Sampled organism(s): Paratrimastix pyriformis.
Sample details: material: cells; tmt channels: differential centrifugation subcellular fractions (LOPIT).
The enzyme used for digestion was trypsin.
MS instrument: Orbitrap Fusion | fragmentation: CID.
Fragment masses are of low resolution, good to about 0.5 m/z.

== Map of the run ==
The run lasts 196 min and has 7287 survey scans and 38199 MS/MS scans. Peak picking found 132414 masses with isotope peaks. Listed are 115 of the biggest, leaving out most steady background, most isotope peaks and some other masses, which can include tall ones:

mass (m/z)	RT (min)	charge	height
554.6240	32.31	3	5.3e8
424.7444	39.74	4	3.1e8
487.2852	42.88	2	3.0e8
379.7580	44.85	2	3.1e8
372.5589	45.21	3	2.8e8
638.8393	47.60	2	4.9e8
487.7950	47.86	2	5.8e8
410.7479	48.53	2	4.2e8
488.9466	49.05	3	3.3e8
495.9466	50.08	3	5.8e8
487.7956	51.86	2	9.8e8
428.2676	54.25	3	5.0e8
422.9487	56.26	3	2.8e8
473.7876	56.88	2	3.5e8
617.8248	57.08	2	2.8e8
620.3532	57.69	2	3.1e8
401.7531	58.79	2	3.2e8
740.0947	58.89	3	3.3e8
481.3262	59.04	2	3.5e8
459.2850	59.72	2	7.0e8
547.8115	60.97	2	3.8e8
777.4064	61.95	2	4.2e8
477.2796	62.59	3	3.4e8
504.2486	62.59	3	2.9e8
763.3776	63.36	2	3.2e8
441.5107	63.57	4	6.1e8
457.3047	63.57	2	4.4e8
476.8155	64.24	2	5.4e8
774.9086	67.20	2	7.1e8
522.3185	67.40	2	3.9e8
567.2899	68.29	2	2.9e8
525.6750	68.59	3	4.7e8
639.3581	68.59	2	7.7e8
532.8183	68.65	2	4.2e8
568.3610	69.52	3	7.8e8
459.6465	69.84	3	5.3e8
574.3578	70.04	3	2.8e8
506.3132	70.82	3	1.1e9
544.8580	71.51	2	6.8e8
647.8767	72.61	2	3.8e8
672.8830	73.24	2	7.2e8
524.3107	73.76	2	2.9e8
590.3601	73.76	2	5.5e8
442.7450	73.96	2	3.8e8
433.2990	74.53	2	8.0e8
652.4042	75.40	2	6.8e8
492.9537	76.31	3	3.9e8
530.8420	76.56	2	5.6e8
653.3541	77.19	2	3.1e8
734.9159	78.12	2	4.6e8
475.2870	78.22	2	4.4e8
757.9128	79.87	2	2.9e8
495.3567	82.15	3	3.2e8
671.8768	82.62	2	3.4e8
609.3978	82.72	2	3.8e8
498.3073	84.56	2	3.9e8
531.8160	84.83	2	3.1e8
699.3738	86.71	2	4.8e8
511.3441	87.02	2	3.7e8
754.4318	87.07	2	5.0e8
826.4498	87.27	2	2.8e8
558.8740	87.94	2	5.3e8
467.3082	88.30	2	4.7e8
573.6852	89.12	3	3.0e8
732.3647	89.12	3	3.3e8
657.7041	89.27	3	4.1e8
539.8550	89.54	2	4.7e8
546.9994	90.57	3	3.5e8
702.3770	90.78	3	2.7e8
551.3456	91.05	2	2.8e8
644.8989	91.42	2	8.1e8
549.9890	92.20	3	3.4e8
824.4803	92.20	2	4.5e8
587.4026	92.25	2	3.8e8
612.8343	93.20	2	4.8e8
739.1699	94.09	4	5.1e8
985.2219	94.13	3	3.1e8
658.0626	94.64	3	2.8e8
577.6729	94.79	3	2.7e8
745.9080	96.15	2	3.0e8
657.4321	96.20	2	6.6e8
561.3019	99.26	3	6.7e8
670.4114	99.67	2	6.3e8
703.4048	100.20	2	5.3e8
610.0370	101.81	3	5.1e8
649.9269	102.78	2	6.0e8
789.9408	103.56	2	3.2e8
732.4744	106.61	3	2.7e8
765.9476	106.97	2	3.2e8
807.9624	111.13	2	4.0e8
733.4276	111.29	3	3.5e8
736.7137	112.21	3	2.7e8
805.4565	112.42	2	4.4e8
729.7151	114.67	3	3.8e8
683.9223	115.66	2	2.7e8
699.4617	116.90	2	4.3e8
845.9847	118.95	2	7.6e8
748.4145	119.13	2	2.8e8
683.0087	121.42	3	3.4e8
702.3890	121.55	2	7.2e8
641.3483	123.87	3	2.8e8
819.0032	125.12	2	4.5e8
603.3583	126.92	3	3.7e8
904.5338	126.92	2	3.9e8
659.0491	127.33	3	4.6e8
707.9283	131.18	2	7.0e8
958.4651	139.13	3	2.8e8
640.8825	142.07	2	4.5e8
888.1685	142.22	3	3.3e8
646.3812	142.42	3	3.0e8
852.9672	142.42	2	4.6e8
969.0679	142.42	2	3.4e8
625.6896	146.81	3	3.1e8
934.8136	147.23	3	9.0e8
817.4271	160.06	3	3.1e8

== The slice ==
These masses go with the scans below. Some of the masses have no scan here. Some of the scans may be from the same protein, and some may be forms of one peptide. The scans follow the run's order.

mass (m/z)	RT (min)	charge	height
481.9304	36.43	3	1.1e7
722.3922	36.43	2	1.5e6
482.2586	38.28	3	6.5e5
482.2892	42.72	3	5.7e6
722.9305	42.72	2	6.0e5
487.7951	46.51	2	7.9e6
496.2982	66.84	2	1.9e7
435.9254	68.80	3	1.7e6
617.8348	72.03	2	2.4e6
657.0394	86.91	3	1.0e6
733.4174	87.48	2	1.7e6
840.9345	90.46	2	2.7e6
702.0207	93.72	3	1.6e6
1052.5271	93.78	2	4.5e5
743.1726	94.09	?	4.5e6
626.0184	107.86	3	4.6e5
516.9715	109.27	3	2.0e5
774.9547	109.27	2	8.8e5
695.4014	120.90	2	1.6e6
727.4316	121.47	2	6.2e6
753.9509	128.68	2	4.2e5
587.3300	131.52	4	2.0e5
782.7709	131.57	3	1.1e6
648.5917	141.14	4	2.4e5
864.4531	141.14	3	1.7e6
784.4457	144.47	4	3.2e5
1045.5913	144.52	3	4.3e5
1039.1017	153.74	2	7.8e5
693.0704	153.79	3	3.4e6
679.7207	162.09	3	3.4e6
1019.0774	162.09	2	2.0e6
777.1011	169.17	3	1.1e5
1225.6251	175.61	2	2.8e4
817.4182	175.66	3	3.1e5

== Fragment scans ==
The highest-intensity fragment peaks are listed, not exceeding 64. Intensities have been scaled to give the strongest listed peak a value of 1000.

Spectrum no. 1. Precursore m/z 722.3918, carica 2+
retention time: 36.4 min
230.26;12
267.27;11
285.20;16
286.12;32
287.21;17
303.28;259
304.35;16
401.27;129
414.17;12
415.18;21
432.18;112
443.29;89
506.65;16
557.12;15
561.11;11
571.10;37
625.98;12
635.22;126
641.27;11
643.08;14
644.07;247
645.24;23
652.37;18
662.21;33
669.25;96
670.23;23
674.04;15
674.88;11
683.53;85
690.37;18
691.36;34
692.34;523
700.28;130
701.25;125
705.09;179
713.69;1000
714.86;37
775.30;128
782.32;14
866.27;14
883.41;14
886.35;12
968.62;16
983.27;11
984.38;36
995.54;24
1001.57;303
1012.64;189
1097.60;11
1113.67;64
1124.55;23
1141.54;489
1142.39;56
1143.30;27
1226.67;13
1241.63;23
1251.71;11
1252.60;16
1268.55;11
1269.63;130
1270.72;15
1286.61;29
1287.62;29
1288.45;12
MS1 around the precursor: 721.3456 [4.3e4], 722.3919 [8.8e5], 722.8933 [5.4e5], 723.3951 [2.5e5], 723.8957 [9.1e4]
Identified fragments: y2 +QR 303.28 | y3 +E 432.18 | y5 +TE 662.21 | y6 +L 775.30 | y8 +PE 1001.57 | b2 +[+229.1629]-GR 443.29 | b4 +PE 669.25 | b7 +LTE 1012.64 | b8 +E 1141.54 | b9 +Q 1269.63 | b9++ 635.22 | y2-NH3 286.12 | y8-NH3 984.38 | b7-NH3 995.54 | b8-NH3 1124.55 | a8 1113.67 | a9 1241.63 | precursor-H2O++ 713.69 | b4 M+1 670.23 | b8 M+1 1142.39 | b9 M+1 1270.72
Suggested sequence: [+229.1629]-GRPELTEEQR
Conf.: 0.99
Source protein: Cell division control protein 31 (PAPYR_242, A0ABQ8UY08)

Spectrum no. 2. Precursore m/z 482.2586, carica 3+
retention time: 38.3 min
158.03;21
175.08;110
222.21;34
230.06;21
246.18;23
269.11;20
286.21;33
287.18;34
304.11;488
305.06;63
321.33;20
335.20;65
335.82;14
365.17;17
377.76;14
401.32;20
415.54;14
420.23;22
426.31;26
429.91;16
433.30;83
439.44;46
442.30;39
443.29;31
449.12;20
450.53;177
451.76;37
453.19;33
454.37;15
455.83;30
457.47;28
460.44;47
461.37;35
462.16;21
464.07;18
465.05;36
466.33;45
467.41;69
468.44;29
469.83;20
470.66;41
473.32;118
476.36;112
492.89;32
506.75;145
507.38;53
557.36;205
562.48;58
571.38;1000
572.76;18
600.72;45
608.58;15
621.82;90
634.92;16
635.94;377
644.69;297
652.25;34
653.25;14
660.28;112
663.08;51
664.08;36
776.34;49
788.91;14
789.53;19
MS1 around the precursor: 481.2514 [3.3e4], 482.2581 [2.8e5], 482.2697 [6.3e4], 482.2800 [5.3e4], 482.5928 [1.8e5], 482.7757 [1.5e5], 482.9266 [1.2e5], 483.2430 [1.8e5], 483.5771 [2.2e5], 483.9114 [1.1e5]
Identified fragments: y1 +R 175.08 | y2 +Q[+0.9840] 304.11 | y6 776.34 | y7++ +E 453.19 | b6++ 442.30 | b7++ +E 506.75 | b8++ +E 571.38 | b9++ +Q[+0.9840] 635.94 | y3 or b6-H2O++ 433.30 | precursor-H2O+++ 476.36
Suggested sequence: [+229.1629]-GRPELTEEQ[+0.9840]R
Conf.: 0.99
Source protein: Cell division control protein 31 (PAPYR_242, A0ABQ8UY08)

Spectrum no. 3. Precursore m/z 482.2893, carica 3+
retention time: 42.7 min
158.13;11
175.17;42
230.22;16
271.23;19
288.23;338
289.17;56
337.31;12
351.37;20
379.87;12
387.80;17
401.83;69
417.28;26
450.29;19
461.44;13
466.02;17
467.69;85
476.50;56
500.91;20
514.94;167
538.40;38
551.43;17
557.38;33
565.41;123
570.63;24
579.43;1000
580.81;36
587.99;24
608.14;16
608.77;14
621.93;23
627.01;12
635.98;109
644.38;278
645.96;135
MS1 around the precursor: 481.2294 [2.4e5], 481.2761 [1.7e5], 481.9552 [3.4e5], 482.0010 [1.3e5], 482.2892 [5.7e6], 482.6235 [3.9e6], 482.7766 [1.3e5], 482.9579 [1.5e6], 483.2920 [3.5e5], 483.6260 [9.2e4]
Identified fragments: y1 +R 175.17 | y2 +I 288.23 | y3 +E 417.28 | b2++ +[+229.1629]-NK[+229.1629] 351.37 | b3++ +T 401.83 | b5++ +PE 514.94 | b6++ +E 579.43 | b7++ +I 635.98 | precursor-H2O+++ 476.50
Suggested sequence: [+229.1629]-NK[+229.1629]TPEEIR
Conf.: 0.99
Source protein: WSKP1 protein (PAPYR_6007, A0ABQ8UGE2)

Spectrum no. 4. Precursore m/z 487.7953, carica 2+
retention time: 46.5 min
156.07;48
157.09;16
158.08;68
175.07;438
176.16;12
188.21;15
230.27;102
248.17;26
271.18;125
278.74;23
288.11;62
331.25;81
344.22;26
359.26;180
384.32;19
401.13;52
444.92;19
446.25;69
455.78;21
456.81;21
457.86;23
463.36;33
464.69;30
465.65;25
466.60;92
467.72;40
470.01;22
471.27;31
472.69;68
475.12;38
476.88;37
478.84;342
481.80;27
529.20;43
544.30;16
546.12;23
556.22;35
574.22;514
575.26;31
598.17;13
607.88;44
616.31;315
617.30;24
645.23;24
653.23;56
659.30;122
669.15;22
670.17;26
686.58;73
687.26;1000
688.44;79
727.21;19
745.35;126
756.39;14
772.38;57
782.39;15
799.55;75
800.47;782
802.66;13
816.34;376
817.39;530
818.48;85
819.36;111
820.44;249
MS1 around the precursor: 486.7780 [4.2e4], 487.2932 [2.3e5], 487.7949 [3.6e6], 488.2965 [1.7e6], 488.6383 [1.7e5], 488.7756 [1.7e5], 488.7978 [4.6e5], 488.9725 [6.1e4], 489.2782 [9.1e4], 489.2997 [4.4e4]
Identified fragments: none
Suggested sequence: unidentified

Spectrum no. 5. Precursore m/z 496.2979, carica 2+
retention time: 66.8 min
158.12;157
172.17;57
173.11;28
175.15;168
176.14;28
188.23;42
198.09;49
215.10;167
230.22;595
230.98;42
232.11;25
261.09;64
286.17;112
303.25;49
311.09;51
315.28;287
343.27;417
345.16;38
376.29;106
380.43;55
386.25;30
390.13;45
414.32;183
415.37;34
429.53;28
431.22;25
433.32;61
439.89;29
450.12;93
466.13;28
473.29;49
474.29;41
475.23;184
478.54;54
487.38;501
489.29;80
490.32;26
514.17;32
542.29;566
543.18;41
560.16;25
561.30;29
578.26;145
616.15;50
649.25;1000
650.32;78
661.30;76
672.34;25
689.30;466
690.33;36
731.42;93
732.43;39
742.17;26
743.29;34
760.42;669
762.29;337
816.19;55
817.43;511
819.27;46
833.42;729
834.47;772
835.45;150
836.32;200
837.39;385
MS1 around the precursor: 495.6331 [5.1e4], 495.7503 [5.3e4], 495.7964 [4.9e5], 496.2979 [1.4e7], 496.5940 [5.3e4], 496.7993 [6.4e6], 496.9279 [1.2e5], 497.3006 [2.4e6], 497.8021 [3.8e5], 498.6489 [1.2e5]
Identified fragments: y1 +R 175.15 | y3 +AG 303.25 | y4 +F 450.12 | y5 +Q 578.26 | y6 +A 649.25 | b1 +[+229.1629]-I 343.27 | b2 +A 414.32 | b3 +Q 542.29 | b4 +F 689.30 | b5 +A 760.42 | b6 +G 817.43 | y1-NH3 158.12 | y2-NH3 215.10 | y3-NH3 286.17 | y5-NH3 561.30 | b4-NH3 672.34 | b5-NH3 743.29 | a1 315.28 | a2 386.25 | a3 514.17 | precursor-H2O++ 487.38 | b2 M+1 415.37 | b3 M+1 543.18 | y6 M+1 650.32 | b4 M+1 690.33
Suggested sequence: [+229.1629]-IAQFAGR
Conf.: 0.99
Source protein: Transmembrane protein 43 (PAPYR_4636, A0ABQ8UJD6)

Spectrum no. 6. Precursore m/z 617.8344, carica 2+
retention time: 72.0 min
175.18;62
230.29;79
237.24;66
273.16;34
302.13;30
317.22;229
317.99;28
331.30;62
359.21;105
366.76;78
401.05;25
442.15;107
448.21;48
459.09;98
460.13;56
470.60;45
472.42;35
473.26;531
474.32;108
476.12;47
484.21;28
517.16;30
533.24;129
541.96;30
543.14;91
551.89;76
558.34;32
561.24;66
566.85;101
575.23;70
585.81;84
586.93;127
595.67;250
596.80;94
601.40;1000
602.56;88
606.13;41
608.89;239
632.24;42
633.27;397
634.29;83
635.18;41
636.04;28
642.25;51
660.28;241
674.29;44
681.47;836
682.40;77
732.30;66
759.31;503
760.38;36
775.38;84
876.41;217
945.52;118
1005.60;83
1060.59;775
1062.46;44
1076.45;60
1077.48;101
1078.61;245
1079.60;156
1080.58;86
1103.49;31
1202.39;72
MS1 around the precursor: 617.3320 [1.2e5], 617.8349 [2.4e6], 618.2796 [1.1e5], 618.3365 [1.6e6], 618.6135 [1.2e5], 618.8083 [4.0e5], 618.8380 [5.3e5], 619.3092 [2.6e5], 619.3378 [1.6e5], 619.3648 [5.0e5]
Identified fragments: y1 +R 175.18 | y3 +WD 476.12 | y4 +V 575.23 | y5 +V 674.29 | y6 +T 775.38 | y7 +T 876.41 | b1 +[+229.1629]-E 359.21 | b3 +TT 561.24 | b4 +V 660.28 | b5 +V 759.31 | b6 +W 945.52 | b7 +D 1060.59 | y2-NH3 273.16 | y3-NH3 459.09 | y4-NH3 558.34 | b2-H2O 442.15 | b3-H2O 543.14 | b4-H2O 642.25 | a1 331.30 | a3 533.24 | precursor-H2O++ 608.89 | b5 M+1 760.38
Suggested sequence: [+229.1629]-ETTVVWDR
Conf.: 0.99
Source protein: glycerol kinase (PAPYR_1216, A0ABQ8UWV7)

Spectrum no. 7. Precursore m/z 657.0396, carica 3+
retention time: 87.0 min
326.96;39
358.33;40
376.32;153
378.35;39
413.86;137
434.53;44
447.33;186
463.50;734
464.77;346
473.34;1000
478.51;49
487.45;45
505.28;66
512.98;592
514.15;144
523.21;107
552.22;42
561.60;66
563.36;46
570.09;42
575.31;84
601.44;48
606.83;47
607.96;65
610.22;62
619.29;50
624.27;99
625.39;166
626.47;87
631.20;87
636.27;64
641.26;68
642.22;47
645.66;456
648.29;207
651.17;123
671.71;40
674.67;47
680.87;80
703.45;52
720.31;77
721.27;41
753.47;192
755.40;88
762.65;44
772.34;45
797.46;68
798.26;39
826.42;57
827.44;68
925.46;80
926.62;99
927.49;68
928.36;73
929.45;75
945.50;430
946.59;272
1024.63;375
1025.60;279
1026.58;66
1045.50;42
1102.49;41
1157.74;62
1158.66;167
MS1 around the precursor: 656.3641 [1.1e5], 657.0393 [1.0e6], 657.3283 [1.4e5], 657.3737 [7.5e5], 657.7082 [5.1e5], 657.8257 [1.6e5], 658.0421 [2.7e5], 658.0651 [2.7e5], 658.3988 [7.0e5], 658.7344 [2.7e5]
Identified fragments: y1 +K[+229.1629] 376.32 | y2 +E 505.28 | y3 +N 619.29 | y4 +T 720.31 | y7 +PGA 945.50 | y7++ 473.34 | y8++ +V 523.21 | b5 826.42 | b5++ 413.86 | b6 +V 925.46 | b6++ 463.50 | b7 +V 1024.63 | b7++ 512.98 | b8++ +P 561.60 | b10++ +GA 625.39 | y1-H2O 358.33 | y4-NH3 703.45 | precursor-H2O+++ 651.17 | y4 M+1 721.27 | y7 M+1 946.59 | b7 M+1 1025.60
Suggested sequence: [+229.1629]-EIEPQVVPGATNEK[+229.1629]
Conf.: 0.99
Source protein: Transmembrane protein 43 (PAPYR_4636, A0ABQ8UJD6)

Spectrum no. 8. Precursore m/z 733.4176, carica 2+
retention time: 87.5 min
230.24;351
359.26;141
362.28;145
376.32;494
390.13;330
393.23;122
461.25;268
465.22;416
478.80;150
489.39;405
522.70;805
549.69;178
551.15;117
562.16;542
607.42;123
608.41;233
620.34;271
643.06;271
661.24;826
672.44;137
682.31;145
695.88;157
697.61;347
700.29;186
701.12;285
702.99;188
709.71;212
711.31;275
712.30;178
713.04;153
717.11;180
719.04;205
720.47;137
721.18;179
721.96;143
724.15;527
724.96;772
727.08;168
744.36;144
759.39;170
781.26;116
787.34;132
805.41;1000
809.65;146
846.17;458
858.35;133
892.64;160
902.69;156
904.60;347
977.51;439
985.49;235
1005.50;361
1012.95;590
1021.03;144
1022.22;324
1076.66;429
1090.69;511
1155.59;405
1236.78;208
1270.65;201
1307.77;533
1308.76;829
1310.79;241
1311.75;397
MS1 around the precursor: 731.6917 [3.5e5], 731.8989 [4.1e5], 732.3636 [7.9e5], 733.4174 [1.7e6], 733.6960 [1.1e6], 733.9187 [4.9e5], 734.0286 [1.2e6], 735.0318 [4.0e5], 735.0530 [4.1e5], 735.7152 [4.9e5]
Identified fragments: y1 +K[+229.1629] 376.32 | y2 +L 489.39 | y3 +M 620.34 | y5 +AN 805.41 | y6 +V 904.60 | y7 +T 1005.50 | y8 +A 1076.66 | b1 +[+229.1629]-C[+57.0215] 390.13 | b2 +A 461.25 | b3 +T 562.16 | b4 +V 661.24 | b7 +ANM 977.51 | b8 +L 1090.69 | y1-NH3 359.26 | a1 362.28 | precursor-H2O++ 724.15
Suggested sequence: [+229.1629]-C[+57.0215]ATVANMLK[+229.1629]
Conf.: 0.99
Source protein: WSKP1 protein (PAPYR_6007, A0ABQ8UGE2)

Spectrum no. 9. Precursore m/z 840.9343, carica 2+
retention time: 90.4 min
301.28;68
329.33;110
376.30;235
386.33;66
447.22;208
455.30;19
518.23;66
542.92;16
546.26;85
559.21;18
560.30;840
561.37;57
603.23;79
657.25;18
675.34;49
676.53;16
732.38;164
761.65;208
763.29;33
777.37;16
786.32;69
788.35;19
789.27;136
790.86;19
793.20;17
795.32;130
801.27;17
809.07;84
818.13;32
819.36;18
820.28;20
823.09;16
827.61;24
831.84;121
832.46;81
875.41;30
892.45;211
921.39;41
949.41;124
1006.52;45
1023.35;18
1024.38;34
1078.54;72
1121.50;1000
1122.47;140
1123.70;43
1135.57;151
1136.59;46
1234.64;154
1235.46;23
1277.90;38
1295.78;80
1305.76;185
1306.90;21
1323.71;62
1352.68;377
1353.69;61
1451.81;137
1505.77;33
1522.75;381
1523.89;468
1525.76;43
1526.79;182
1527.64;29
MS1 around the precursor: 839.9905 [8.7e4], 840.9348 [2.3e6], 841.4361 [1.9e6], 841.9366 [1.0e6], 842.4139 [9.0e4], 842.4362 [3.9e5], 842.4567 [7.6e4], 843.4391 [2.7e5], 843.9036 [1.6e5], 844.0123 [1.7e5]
Identified fragments: y1 +K[+229.1629] 376.30 | y2 +A 447.22 | y3 +I 560.30 | y4 +D 675.34 | y5 +G 732.38 | y6 +C[+57.0215] 892.45 | y7 +W 1078.54 | y8 +G 1135.57 | y9 +C[+57.0215] 1295.78 | y10 +G 1352.68 | b1 +[+229.1629]-V 329.33 | b2 +G 386.33 | b3 +C[+57.0215] 546.26 | b4 +G 603.23 | b5 +W 789.27 | b6 +C[+57.0215] 949.41 | b7 +G 1006.52 | b8 +D 1121.50 | b9 +I 1234.64 | b10 +A 1305.76 | y6-NH3 875.41 | a1 301.28 | a3 518.23 | a6 921.39 | precursor-H2O++ 831.84 | y3 M+1 561.37 | y4 M+1 676.53 | b8 M+1 1122.47 | y8 M+1 1136.59 | b9 M+1 1235.46 | b10 M+1 1306.90 | y10 M+1 1353.69
Suggested sequence: [+229.1629]-VGC[+57.0215]GWC[+57.0215]GDIAK[+229.1629]
Conf.: 0.99
Source protein: C1 family cathepsin B20 (PAPYR_8095, A0ABQ8UIH0)

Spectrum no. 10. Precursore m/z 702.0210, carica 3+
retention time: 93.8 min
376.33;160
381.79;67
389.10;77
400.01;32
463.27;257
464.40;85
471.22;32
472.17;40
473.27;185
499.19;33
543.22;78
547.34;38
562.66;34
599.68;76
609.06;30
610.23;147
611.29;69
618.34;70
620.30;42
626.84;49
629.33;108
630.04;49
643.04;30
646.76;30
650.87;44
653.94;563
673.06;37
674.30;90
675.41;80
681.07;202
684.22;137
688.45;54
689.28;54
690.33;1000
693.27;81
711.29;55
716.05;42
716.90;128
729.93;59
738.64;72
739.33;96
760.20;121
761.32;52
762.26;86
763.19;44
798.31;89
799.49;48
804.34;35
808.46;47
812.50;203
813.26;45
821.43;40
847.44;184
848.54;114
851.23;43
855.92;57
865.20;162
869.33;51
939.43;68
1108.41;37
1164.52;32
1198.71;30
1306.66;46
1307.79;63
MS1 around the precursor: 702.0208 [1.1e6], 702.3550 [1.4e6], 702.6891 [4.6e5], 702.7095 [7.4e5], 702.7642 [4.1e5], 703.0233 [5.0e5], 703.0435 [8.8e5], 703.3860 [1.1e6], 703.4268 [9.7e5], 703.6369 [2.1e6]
Identified fragments: y1 +K[+229.1629] 376.33 | y2 +S 463.27 | y3 +M[+15.9949] 610.23 | y4 +T 711.29 | y5 +S 798.31 | y6 +A 869.33 | y7++ +Q 499.19 | y9++ +PY 629.33 | y10++ +S 673.06 | b4 760.20 | b5 +S 847.44 | b8++ +PYQ 618.34 | b9 +A 1306.66 | b9++ 653.94 | b12++ +STM[+15.9949] 821.43 | b13++ +S 865.20 | y4-H2O 693.27 | b12-H2O++ 812.50 | b11-H2O++ or b11-NH3++ 739.33 | y2 M+1 464.40 | y3 M+1 611.29 | b4 M+1 761.32 | y5 M+1 799.49 | b5 M+1 848.54
Suggested sequence: [+229.1629]-GYFYSPYQASTM[+15.9949]SK[+229.1629]
Conf.: 0.99
Source protein: Transmembrane protein 43 (PAPYR_4636, A0ABQ8UJD6)

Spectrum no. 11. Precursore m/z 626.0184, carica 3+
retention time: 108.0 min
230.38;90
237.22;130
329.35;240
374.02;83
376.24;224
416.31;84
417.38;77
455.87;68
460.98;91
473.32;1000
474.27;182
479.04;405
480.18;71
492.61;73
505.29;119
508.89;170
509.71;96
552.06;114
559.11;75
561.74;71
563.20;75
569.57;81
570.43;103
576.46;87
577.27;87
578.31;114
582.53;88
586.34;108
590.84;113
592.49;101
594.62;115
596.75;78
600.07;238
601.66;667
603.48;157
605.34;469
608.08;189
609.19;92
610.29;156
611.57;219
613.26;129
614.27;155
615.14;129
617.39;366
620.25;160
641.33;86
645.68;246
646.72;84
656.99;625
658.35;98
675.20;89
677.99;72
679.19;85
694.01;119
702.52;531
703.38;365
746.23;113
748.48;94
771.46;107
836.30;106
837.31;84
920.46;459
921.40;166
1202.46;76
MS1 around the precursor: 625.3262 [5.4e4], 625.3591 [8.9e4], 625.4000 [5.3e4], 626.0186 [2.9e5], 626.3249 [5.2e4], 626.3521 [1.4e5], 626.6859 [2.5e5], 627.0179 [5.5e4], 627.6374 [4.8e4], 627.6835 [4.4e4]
Identified fragments: y1 +K[+229.1629] 376.24 | y2 +P 473.32 | y2++ 237.22 | y3 +L 586.34 | y6++ +PIC[+57.0215] 479.04 | b6 920.46 | b6++ 460.98 | b10++ 702.52 | precursor-H2O+++ 620.25 | y2 M+1 474.27 | b6 M+1 921.40
Suggested sequence: [+229.1629]-QQESFAPIC[+57.0215]LPK[+229.1629]
Conf.: 0.99
Source protein: Vacuolar fusion protein MON1 A (PAPYR_1268, A0ABQ8UXI4)

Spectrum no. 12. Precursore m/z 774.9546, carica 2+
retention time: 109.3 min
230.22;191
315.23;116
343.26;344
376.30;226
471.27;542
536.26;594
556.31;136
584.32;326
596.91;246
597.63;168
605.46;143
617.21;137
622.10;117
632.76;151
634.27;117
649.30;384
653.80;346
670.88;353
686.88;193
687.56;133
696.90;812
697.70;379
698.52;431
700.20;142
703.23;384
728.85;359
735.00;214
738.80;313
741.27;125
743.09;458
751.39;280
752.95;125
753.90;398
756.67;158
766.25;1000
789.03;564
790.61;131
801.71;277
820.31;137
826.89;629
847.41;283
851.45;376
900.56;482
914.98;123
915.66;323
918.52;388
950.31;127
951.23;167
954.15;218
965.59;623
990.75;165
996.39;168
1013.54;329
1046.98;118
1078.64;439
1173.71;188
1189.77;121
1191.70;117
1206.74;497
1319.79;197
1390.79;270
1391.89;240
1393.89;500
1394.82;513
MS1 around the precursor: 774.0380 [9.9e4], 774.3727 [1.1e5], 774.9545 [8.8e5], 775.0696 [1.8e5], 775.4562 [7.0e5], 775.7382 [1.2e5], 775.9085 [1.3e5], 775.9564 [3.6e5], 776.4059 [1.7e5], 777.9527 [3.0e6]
Identified fragments: y1 +K[+229.1629] 376.30 | y2 +C[+57.0215] 536.26 | y3 +I 649.30 | y5 +AM 851.45 | y6 +N 965.59 | y7 +L 1078.64 | y8 +Q 1206.74 | b1 +[+229.1629]-L 343.26 | b2 +Q 471.27 | b3 +L 584.32 | b4 +N 698.52 | b6 +AM 900.56 | b7 +I 1013.54 | b8 +C[+57.0215] 1173.71 | b5-H2O 751.39 | a1 315.23 | a3 556.31 | precursor-H2O++ 766.25
Suggested sequence: [+229.1629]-LQLNAMIC[+57.0215]K[+229.1629]
Conf.: 0.99
Source protein: Protein ZIP4 homolog (PAPYR_5600, A0ABQ8ULQ6)

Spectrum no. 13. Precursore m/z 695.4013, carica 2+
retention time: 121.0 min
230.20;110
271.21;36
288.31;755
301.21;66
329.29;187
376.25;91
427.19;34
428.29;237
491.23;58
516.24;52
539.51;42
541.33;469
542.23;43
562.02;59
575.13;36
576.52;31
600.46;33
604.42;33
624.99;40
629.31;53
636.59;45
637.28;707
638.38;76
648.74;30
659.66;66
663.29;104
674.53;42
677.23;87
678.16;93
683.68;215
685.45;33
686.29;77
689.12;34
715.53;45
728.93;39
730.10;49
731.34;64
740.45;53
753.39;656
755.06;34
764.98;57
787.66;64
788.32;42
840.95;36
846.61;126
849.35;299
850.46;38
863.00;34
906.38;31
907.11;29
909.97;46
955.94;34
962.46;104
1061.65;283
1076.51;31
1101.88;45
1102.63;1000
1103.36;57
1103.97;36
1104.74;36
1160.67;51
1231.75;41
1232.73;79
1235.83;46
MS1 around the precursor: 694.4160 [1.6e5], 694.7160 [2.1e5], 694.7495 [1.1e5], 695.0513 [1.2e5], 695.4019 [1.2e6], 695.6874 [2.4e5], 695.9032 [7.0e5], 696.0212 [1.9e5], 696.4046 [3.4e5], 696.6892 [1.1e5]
Identified fragments: y2 +LR 288.31 | y5 +SFD 637.28 | y7 +PD 849.35 | y8 +I 962.46 | y9 +V 1061.65 | b1 +[+229.1629]-V 329.29 | b2 +V 428.29 | b3 +I 541.33 | b4 +P 638.38 | b5 +D 753.39 | b8 +SFD 1102.63 | y2-NH3 271.21 | a1 301.21 | b3 M+1 542.23 | y7 M+1 850.46
Suggested sequence: [+229.1629]-VVIPDSFDLR
Conf.: 0.99
Source protein: C1 family cathepsin B20 (PAPYR_8095, A0ABQ8UIH0)

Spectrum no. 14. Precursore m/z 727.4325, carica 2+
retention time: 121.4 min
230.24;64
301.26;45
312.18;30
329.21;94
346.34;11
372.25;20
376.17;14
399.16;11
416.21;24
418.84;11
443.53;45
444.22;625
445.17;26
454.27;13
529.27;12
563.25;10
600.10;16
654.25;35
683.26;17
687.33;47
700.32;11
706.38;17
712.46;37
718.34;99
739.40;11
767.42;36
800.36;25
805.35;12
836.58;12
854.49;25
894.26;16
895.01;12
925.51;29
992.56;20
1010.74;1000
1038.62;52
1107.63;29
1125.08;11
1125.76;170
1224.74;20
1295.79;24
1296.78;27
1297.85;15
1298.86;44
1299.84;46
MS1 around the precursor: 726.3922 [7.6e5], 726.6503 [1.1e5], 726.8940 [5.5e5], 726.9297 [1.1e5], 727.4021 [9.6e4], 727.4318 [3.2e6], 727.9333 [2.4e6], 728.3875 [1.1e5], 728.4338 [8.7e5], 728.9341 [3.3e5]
Identified fragments: y5 529.27 | y7 +SA 687.33 | y8 +L 800.36 | y10 +PL 1010.74 | b2 +[+229.1629]-VD 444.22 | b4 +PL 654.25 | b5 +L 767.42 | b6 +S 854.49 | b7 +A 925.51 | b8 +L 1038.62 | y3-NH3 312.18 | y10-H2O 992.56 | a1 301.26 | y3 or b1 329.21 | b9 or y11 1125.76 | precursor-H2O++ 718.34 | b2 M+1 445.17
Suggested sequence: [+229.1629]-VDPLLSALSPGR
Conf.: 0.99
Source protein: Protein ZIP4 homolog (PAPYR_5600, A0ABQ8ULQ6)

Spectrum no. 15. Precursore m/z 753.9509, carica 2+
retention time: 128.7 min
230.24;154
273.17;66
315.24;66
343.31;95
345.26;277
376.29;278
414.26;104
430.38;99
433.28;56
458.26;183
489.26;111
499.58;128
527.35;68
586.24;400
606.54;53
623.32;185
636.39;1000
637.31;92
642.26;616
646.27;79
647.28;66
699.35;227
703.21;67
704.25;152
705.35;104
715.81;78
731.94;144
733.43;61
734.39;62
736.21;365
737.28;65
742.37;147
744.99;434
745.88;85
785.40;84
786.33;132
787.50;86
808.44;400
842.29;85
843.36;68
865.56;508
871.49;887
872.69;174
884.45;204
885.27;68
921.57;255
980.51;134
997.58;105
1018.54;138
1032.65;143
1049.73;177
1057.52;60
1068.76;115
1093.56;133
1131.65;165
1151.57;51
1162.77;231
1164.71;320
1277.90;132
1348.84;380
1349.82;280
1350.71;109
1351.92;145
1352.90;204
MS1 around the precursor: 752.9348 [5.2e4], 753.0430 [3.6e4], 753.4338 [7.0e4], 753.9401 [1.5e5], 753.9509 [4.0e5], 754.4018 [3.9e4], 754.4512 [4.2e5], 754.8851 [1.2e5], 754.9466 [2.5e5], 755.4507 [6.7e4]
Identified fragments: y1 +K[+229.1629] 376.29 | y2 +L 489.26 | y3 +F 636.39 | y5 +GD 808.44 | y6 +L 921.57 | y7 +Q 1049.73 | y8 +I 1162.77 | b1 +[+229.1629]-D 345.26 | b2 +I 458.26 | b3 +Q 586.24 | b4 +L 699.35 | b6 +GD 871.49 | b7 +F 1018.54 | b8 +L 1131.65 | y4-H2O 733.43 | y4-NH3 734.39 | y7-NH3 1032.65 | a2 430.38 | precursor-H2O++ 744.99 | y3 M+1 637.31
Suggested sequence: [+229.1629]-DIQLGDFLK[+229.1629]
Conf.: 0.99
Source protein: Transmembrane protein 43 (PAPYR_4636, A0ABQ8UJD6)

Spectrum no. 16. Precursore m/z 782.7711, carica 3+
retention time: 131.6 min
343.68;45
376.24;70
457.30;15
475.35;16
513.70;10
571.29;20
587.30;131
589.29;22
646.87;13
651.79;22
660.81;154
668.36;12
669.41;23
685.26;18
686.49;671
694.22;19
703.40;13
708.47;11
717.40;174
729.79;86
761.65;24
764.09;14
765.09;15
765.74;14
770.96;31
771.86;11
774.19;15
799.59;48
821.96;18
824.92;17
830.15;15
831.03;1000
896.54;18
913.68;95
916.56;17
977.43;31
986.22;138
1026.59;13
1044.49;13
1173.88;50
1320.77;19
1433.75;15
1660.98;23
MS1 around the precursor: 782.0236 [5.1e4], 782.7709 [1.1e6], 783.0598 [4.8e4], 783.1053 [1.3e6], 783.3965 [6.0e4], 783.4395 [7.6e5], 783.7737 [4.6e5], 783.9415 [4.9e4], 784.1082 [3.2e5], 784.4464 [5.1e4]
Identified fragments: y1 +K[+229.1629] 376.24 | y3 +NV 589.29 | y4 +P 686.49 | y4++ 343.68 | y5 +L 799.59 | y6 +N 913.68 | b9 1320.77 | b9++ 660.81 | b10++ +I 717.40 | b12 +NL 1660.98 | b12++ 831.03 | b15++ +PNV 986.22 | y4-NH3 669.41 | b8++ or y8++ 587.30
Suggested sequence: [+229.1629]-LEVSEEQEFINLPNVK[+229.1629]
Conf.: 0.99
Source protein: WSKP1 protein (PAPYR_6007, A0ABQ8UGE2)

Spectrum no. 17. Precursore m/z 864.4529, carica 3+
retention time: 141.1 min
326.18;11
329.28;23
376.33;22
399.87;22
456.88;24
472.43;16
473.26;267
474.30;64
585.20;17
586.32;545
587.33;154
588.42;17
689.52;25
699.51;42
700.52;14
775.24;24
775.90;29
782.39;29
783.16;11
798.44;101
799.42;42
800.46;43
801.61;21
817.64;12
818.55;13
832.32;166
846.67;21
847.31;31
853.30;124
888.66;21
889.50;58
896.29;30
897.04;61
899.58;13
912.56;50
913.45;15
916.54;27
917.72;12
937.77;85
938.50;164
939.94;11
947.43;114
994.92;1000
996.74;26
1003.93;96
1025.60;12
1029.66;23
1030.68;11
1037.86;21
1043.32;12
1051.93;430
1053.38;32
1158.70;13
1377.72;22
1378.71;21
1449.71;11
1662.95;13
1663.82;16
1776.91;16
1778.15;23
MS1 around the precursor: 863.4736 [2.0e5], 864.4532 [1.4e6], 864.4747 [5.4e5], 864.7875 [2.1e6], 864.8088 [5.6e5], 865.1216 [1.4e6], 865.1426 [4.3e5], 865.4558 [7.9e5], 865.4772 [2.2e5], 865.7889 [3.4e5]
Identified fragments: y1 +K[+229.1629] 376.33 | y3 +PL 586.32 | y4 +I 699.51 | y5 +T 800.46 | b7 947.43 | b11 1377.72 | b11++ 689.52 | b14++ +WEV 896.29 | b16++ +TI 1003.93 | b17++ +P 1051.93 | b15-H2O++ 937.77 | b16-H2O++ 994.92 | y3 M+1 587.33 | y4 M+1 700.52 | y5 M+1 801.61 | b11 M+1 1378.71
Suggested sequence: [+229.1629]-GSNEC[+57.0215]GIESDVWEVTIPLK[+229.1629]
Conf.: 0.90
Source protein: C1 family cathepsin B20 (PAPYR_8095, A0ABQ8UIH0)

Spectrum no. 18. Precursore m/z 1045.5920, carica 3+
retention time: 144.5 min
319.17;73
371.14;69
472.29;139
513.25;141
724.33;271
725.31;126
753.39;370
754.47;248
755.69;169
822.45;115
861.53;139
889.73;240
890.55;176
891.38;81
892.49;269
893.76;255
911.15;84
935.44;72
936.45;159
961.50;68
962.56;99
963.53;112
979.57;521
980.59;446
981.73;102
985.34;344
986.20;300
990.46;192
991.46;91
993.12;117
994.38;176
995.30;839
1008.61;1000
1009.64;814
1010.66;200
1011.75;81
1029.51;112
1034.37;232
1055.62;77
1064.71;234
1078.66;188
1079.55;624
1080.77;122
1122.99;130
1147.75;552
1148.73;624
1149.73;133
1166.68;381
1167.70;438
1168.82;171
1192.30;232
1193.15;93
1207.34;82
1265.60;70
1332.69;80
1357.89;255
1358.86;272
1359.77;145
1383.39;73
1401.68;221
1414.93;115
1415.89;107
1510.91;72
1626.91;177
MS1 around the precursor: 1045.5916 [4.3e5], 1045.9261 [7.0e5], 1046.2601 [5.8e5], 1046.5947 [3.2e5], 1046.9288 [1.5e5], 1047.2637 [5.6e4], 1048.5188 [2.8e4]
Identified fragments: y3 +PVR 371.14 | y4 +T 472.29 | y7 +PLA 753.39 | y10 +PGT 1008.61 | y11 +A 1079.55 | y12 +S 1166.68 | y13 +V 1265.60 | y18++ 889.73 | y20++ +PL 994.38 | y22++ +PA 1078.66 | b3 +[+229.1629]-IVA 513.25 | b5 +PN 724.33 | b7 +PA 892.49 | b8 +S 979.57 | b10 +PA 1147.75 | b12 +PL 1357.89 | b13 +G 1414.93 | b17++ 935.44 | b18++ +V 985.34 | b26++ 1332.69 | b8-H2O 961.50 | b8-NH3 962.56 | y24-H2O++ or y12-H2O 1148.73 | b5 M+1 725.31 | y10 M+1 1009.64 | b12 M+1 1358.86 | b13 M+1 1415.89
Suggested sequence: [+229.1629]-IVAPNPASPAPLGPNPFVSAPGTPLATPVR
Conf.: 0.99
Source protein: Protein ZIP4 homolog (PAPYR_5600, A0ABQ8ULQ6)

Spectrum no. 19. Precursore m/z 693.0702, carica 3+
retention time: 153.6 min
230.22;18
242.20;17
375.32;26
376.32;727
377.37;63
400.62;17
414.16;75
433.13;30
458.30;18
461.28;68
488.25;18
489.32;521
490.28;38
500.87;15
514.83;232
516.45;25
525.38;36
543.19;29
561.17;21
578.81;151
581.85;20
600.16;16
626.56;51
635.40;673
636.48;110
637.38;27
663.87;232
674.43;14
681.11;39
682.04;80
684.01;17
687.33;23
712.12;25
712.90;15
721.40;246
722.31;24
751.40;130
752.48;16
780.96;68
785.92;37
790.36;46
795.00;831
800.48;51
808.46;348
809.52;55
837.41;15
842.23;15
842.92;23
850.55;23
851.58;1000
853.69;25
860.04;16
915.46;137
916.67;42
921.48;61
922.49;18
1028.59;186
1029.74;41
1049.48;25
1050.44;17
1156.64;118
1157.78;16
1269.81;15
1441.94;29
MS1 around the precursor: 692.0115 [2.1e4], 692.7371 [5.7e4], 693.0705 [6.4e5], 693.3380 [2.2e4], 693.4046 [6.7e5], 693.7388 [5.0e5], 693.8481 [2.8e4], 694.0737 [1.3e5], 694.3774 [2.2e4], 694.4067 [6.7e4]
Relative to scan 15, this peptide measures about 570.30 Da heavier. Recurring here: that scan's y1, y2, y5, y6 and y7. Moved by the same mass: that scan's b1 to 915.46 (b7 here), b2 to 1028.59 (b8 here), b3 to 1156.64 (b9 here), b4 to 1269.81 (b10 here).
Identified fragments: y1 +K[+229.1629] 376.32 | y2 +L 489.32 | y4 +DF 751.40 | y5 +G 808.46 | y6 +L 921.48 | y6++ 461.28 | y7 +Q 1049.48 | b2 +[+229.1629]-AL 414.16 | b3 +E 543.19 | b5 +GS 687.33 | b6 +L 800.48 | b7 +D 915.46 | b8 +I 1028.59 | b8++ 514.83 | b9 +Q 1156.64 | b9++ 578.81 | b10 +L 1269.81 | b10++ 635.40 | b11++ +G 663.87 | b12++ +D 721.40 | b13++ +F 795.00 | b14++ +L 851.58 | y5-H2O 790.36 | y7-H2O++ 516.45 | b10-H2O++ 626.56 | b13-H2O++ 785.92 | y1 M+1 377.37 | y2 M+1 490.28 | y4 M+1 752.48 | y5 M+1 809.52 | y6 M+1 922.49 | b8 M+1 1029.74 | y7 M+1 1050.44 | b9 M+1 1157.78
Suggested sequence: [+229.1629]-ALEGSLDIQLGDFLK[+229.1629]
Conf.: 0.99
Source protein: Transmembrane protein 43 (PAPYR_4636, A0ABQ8UJD6)

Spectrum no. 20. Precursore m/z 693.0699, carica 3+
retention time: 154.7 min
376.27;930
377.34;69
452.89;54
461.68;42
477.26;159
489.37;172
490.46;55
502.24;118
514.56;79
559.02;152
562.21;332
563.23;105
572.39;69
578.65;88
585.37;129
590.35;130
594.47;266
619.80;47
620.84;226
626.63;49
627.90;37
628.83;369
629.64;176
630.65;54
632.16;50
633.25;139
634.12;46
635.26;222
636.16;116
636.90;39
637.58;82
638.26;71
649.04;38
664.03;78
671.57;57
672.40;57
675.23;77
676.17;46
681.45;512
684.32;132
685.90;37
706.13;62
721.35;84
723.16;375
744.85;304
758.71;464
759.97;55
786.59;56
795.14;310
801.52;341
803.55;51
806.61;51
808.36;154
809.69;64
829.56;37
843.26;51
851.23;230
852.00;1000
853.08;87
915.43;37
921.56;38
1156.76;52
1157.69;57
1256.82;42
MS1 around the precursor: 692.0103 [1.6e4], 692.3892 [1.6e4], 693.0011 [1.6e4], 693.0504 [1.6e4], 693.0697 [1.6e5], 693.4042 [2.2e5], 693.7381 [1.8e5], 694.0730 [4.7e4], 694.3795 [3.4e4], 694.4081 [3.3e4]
Same precursor as scan 19. Shared peaks include that scan's b11++, b12++, b13++, b14++, y1, y2, y5 and y6.
Identified fragments: y1 +K[+229.1629] 376.27 | y2 +L 489.37 | y5 +GDF 808.36 | y6 +L 921.56 | b7 915.43 | b9 +IQ 1156.76 | b9++ 578.65 | b10++ +L 635.26 | b11++ +G 664.03 | b12++ +D 721.35 | b13++ +F 795.14 | b14++ +L 851.23 | y1 M+1 377.34 | y2 M+1 490.46
Suggested sequence: [+229.1629]-ALEGSLDIQLGDFLK[+229.1629]
Conf.: 0.90
Source protein: Transmembrane protein 43 (PAPYR_4636, A0ABQ8UJD6)

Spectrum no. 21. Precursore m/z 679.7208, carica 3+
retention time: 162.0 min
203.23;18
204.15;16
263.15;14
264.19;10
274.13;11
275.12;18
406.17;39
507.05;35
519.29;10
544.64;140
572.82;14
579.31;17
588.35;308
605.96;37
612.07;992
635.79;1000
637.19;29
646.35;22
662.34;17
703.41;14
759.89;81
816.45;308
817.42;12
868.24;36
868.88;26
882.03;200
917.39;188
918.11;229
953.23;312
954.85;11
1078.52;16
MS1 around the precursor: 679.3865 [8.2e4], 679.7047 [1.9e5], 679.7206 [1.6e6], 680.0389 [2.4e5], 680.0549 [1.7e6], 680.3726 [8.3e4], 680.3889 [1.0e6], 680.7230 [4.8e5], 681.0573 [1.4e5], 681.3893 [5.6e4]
Identified fragments: y4 406.17 | b7++ 646.35 | b9++ +NL 759.89 | b10++ +I 816.45 | b11++ +M 882.03 | b12++ +A 917.39 | b13++ +A 953.23 | b7-H2O++ 637.19
Suggested sequence: [+229.1629]-VDK[+229.1629]ETLFNLIMAAN
Conf.: 0.99
Source protein: WSKP1 protein (PAPYR_6007, A0ABQ8UGE2)

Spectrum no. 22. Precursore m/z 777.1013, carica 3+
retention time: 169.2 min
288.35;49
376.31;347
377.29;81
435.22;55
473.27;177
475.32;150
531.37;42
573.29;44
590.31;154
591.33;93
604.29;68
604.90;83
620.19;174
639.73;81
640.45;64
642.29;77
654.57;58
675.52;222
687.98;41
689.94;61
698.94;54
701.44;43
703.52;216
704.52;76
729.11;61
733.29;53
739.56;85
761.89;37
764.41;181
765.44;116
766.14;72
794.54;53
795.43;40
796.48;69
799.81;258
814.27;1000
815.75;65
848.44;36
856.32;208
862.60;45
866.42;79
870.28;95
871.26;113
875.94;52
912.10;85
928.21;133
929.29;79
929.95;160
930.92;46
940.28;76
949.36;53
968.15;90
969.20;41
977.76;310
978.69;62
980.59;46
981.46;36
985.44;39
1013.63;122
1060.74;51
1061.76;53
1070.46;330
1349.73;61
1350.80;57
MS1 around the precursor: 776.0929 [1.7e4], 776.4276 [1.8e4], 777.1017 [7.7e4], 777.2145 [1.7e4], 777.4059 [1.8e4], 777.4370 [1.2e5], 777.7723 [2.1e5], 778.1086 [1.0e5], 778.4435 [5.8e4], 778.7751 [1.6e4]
Identified fragments: y1 +K[+229.1629] 376.31 | y2 +V 475.32 | y3 +D 590.31 | y4 +L 703.52 | y5 +Y 866.42 | y6 +N 980.59 | b7 1060.74 | b8++ +M[+15.9949] 604.29 | b9++ +A 639.73 | b10 +A 1349.73 | b10++ 675.52 | b12++ +NY 814.27 | b14++ +LD 928.21 | b15++ +V 977.76 | y5-H2O 848.44 | y11-H2O++ 739.56 | b13++ or y13-H2O++ 870.28 | y1 M+1 377.29 | y4 M+1 704.52 | y6 M+1 981.46 | b10 M+1 1350.80
Suggested sequence: [+229.1629]-ETLFNLIM[+15.9949]AANYLDVK[+229.1629]
Conf.: 0.99
Source protein: WSKP1 protein (PAPYR_6007, A0ABQ8UGE2)

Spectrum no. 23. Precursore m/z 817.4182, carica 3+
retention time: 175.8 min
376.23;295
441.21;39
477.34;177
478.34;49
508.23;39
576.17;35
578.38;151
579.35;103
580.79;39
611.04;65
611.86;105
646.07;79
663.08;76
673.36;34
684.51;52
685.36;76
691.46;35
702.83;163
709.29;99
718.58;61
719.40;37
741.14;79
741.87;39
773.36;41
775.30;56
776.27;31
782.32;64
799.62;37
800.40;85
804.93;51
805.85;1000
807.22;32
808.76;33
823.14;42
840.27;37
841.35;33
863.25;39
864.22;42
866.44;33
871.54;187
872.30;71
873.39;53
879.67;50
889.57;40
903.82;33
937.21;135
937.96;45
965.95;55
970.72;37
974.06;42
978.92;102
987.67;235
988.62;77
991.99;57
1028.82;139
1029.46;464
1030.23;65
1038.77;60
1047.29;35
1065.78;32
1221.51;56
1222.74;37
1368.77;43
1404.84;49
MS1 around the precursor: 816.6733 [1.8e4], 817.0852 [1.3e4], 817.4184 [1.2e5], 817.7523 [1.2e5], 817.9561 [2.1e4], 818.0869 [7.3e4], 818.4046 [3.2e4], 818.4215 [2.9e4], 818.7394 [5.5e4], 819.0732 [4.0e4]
Identified fragments: y1 +K[+229.1629] 376.23 | y2 +T 477.34 | y3 +T 578.38 | y4 +M 709.29 | b7 889.57 | b10 +FNA 1221.51 | b11 +F 1368.77 | b13++ +LE 805.85 | b16++ +MMT 987.67 | y4-H2O 691.46 | b17-H2O++ 1029.46 | b14++ or b7-H2O 871.54 | b15++ or y14-H2O++ 937.21 | b16-H2O++ or b16-NH3++ 978.92 | y2 M+1 478.34
Suggested sequence: [+229.1629]-DGTGTIDFNAFLEMMTTK[+229.1629]
Conf.: 0.99
Source protein: Cell division control protein 31 (PAPYR_242, A0ABQ8UY08)

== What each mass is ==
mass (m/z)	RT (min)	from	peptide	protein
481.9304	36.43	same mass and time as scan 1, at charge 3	[+229.1629]-GRPELTEEQR	Cell division control protein 31 (A0ABQ8UY08)
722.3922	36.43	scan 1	[+229.1629]-GRPELTEEQR	Cell division control protein 31 (A0ABQ8UY08)
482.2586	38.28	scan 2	[+229.1629]-GRPELTEEQ[+0.9840]R	Cell division control protein 31 (A0ABQ8UY08)
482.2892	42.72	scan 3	[+229.1629]-NK[+229.1629]TPEEIR	WSKP1 protein (A0ABQ8UGE2)
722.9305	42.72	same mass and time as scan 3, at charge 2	[+229.1629]-NK[+229.1629]TPEEIR	WSKP1 protein (A0ABQ8UGE2)
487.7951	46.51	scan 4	not assigned	-
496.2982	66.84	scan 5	[+229.1629]-IAQFAGR	Transmembrane protein 43 (A0ABQ8UJD6)
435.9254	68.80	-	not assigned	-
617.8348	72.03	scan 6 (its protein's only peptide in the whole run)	[+229.1629]-ETTVVWDR	glycerol kinase (A0ABQ8UWV7) (rests on one peptide)
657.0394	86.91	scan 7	[+229.1629]-EIEPQVVPGATNEK[+229.1629]	Transmembrane protein 43 (A0ABQ8UJD6)
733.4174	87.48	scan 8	[+229.1629]-C[+57.0215]ATVANMLK[+229.1629]	WSKP1 protein (A0ABQ8UGE2)
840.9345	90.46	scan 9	[+229.1629]-VGC[+57.0215]GWC[+57.0215]GDIAK[+229.1629]	C1 family cathepsin B20 (A0ABQ8UIH0)
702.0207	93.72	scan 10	[+229.1629]-GYFYSPYQASTM[+15.9949]SK[+229.1629]	Transmembrane protein 43 (A0ABQ8UJD6)
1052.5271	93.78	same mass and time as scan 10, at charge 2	[+229.1629]-GYFYSPYQASTM[+15.9949]SK[+229.1629]	Transmembrane protein 43 (A0ABQ8UJD6)
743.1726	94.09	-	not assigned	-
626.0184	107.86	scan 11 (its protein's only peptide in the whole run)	[+229.1629]-QQESFAPIC[+57.0215]LPK[+229.1629]	Vacuolar fusion protein MON1 A (A0ABQ8UXI4) (rests on one peptide)
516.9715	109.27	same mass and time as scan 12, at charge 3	[+229.1629]-LQLNAMIC[+57.0215]K[+229.1629]	Protein ZIP4 homolog (A0ABQ8ULQ6)
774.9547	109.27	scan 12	[+229.1629]-LQLNAMIC[+57.0215]K[+229.1629]	Protein ZIP4 homolog (A0ABQ8ULQ6)
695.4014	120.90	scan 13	[+229.1629]-VVIPDSFDLR	C1 family cathepsin B20 (A0ABQ8UIH0)
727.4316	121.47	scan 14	[+229.1629]-VDPLLSALSPGR	Protein ZIP4 homolog (A0ABQ8ULQ6)
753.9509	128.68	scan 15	[+229.1629]-DIQLGDFLK[+229.1629]	Transmembrane protein 43 (A0ABQ8UJD6)
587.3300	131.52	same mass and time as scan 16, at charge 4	[+229.1629]-LEVSEEQEFINLPNVK[+229.1629]	WSKP1 protein (A0ABQ8UGE2)
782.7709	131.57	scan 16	[+229.1629]-LEVSEEQEFINLPNVK[+229.1629]	WSKP1 protein (A0ABQ8UGE2)
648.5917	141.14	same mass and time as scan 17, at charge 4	[+229.1629]-GSNEC[+57.0215]GIESDVWEVTIPLK[+229.1629]	C1 family cathepsin B20 (A0ABQ8UIH0)
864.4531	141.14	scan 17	[+229.1629]-GSNEC[+57.0215]GIESDVWEVTIPLK[+229.1629]	C1 family cathepsin B20 (A0ABQ8UIH0)
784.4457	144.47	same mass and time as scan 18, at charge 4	[+229.1629]-IVAPNPASPAPLGPNPFVSAPGTPLATPVR	Protein ZIP4 homolog (A0ABQ8ULQ6)
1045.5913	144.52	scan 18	[+229.1629]-IVAPNPASPAPLGPNPFVSAPGTPLATPVR	Protein ZIP4 homolog (A0ABQ8ULQ6)
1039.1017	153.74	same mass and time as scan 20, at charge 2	[+229.1629]-ALEGSLDIQLGDFLK[+229.1629]	Transmembrane protein 43 (A0ABQ8UJD6)
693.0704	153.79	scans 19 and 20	[+229.1629]-ALEGSLDIQLGDFLK[+229.1629]	Transmembrane protein 43 (A0ABQ8UJD6)
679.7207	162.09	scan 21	[+229.1629]-VDK[+229.1629]ETLFNLIMAAN	WSKP1 protein (A0ABQ8UGE2)
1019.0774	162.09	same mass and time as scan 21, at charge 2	[+229.1629]-VDK[+229.1629]ETLFNLIMAAN	WSKP1 protein (A0ABQ8UGE2)
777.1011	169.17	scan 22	[+229.1629]-ETLFNLIM[+15.9949]AANYLDVK[+229.1629]	WSKP1 protein (A0ABQ8UGE2)
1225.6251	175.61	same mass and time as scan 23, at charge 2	[+229.1629]-DGTGTIDFNAFLEMMTTK[+229.1629]	Cell division control protein 31 (A0ABQ8UY08)
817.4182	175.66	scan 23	[+229.1629]-DGTGTIDFNAFLEMMTTK[+229.1629]	Cell division control protein 31 (A0ABQ8UY08)

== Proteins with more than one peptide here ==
- Scans 1, 2 and 23: 2 peptides of Cell division control protein 31 (PAPYR_242, A0ABQ8UY08). These scans cover residues 213-222 and 271-288 of its 364 residues.
- Scans 3, 8, 16, 21 and 22: 5 peptides of WSKP1 protein (PAPYR_6007, A0ABQ8UGE2). These scans cover residues 46-61, 100-118 and 125-141 of its 167 residues.
- Scans 5, 7, 10, 15, 19 and 20: 5 peptides of Transmembrane protein 43 (PAPYR_4636, A0ABQ8UJD6). These scans cover residues 58-71 and 224-259 of its 417 residues.
- Scans 9, 13 and 17: 3 peptides of C1 family cathepsin B20 (PAPYR_8095, A0ABQ8UIH0). These scans cover residues 60-69, 271-289 and 421-431 of its 651 residues.
- Scans 12, 14 and 18: 3 peptides of Protein ZIP4 homolog (PAPYR_5600, A0ABQ8ULQ6). These scans cover residues 1620-1649, 1772-1780 and 1856-1867 of its 1990 residues.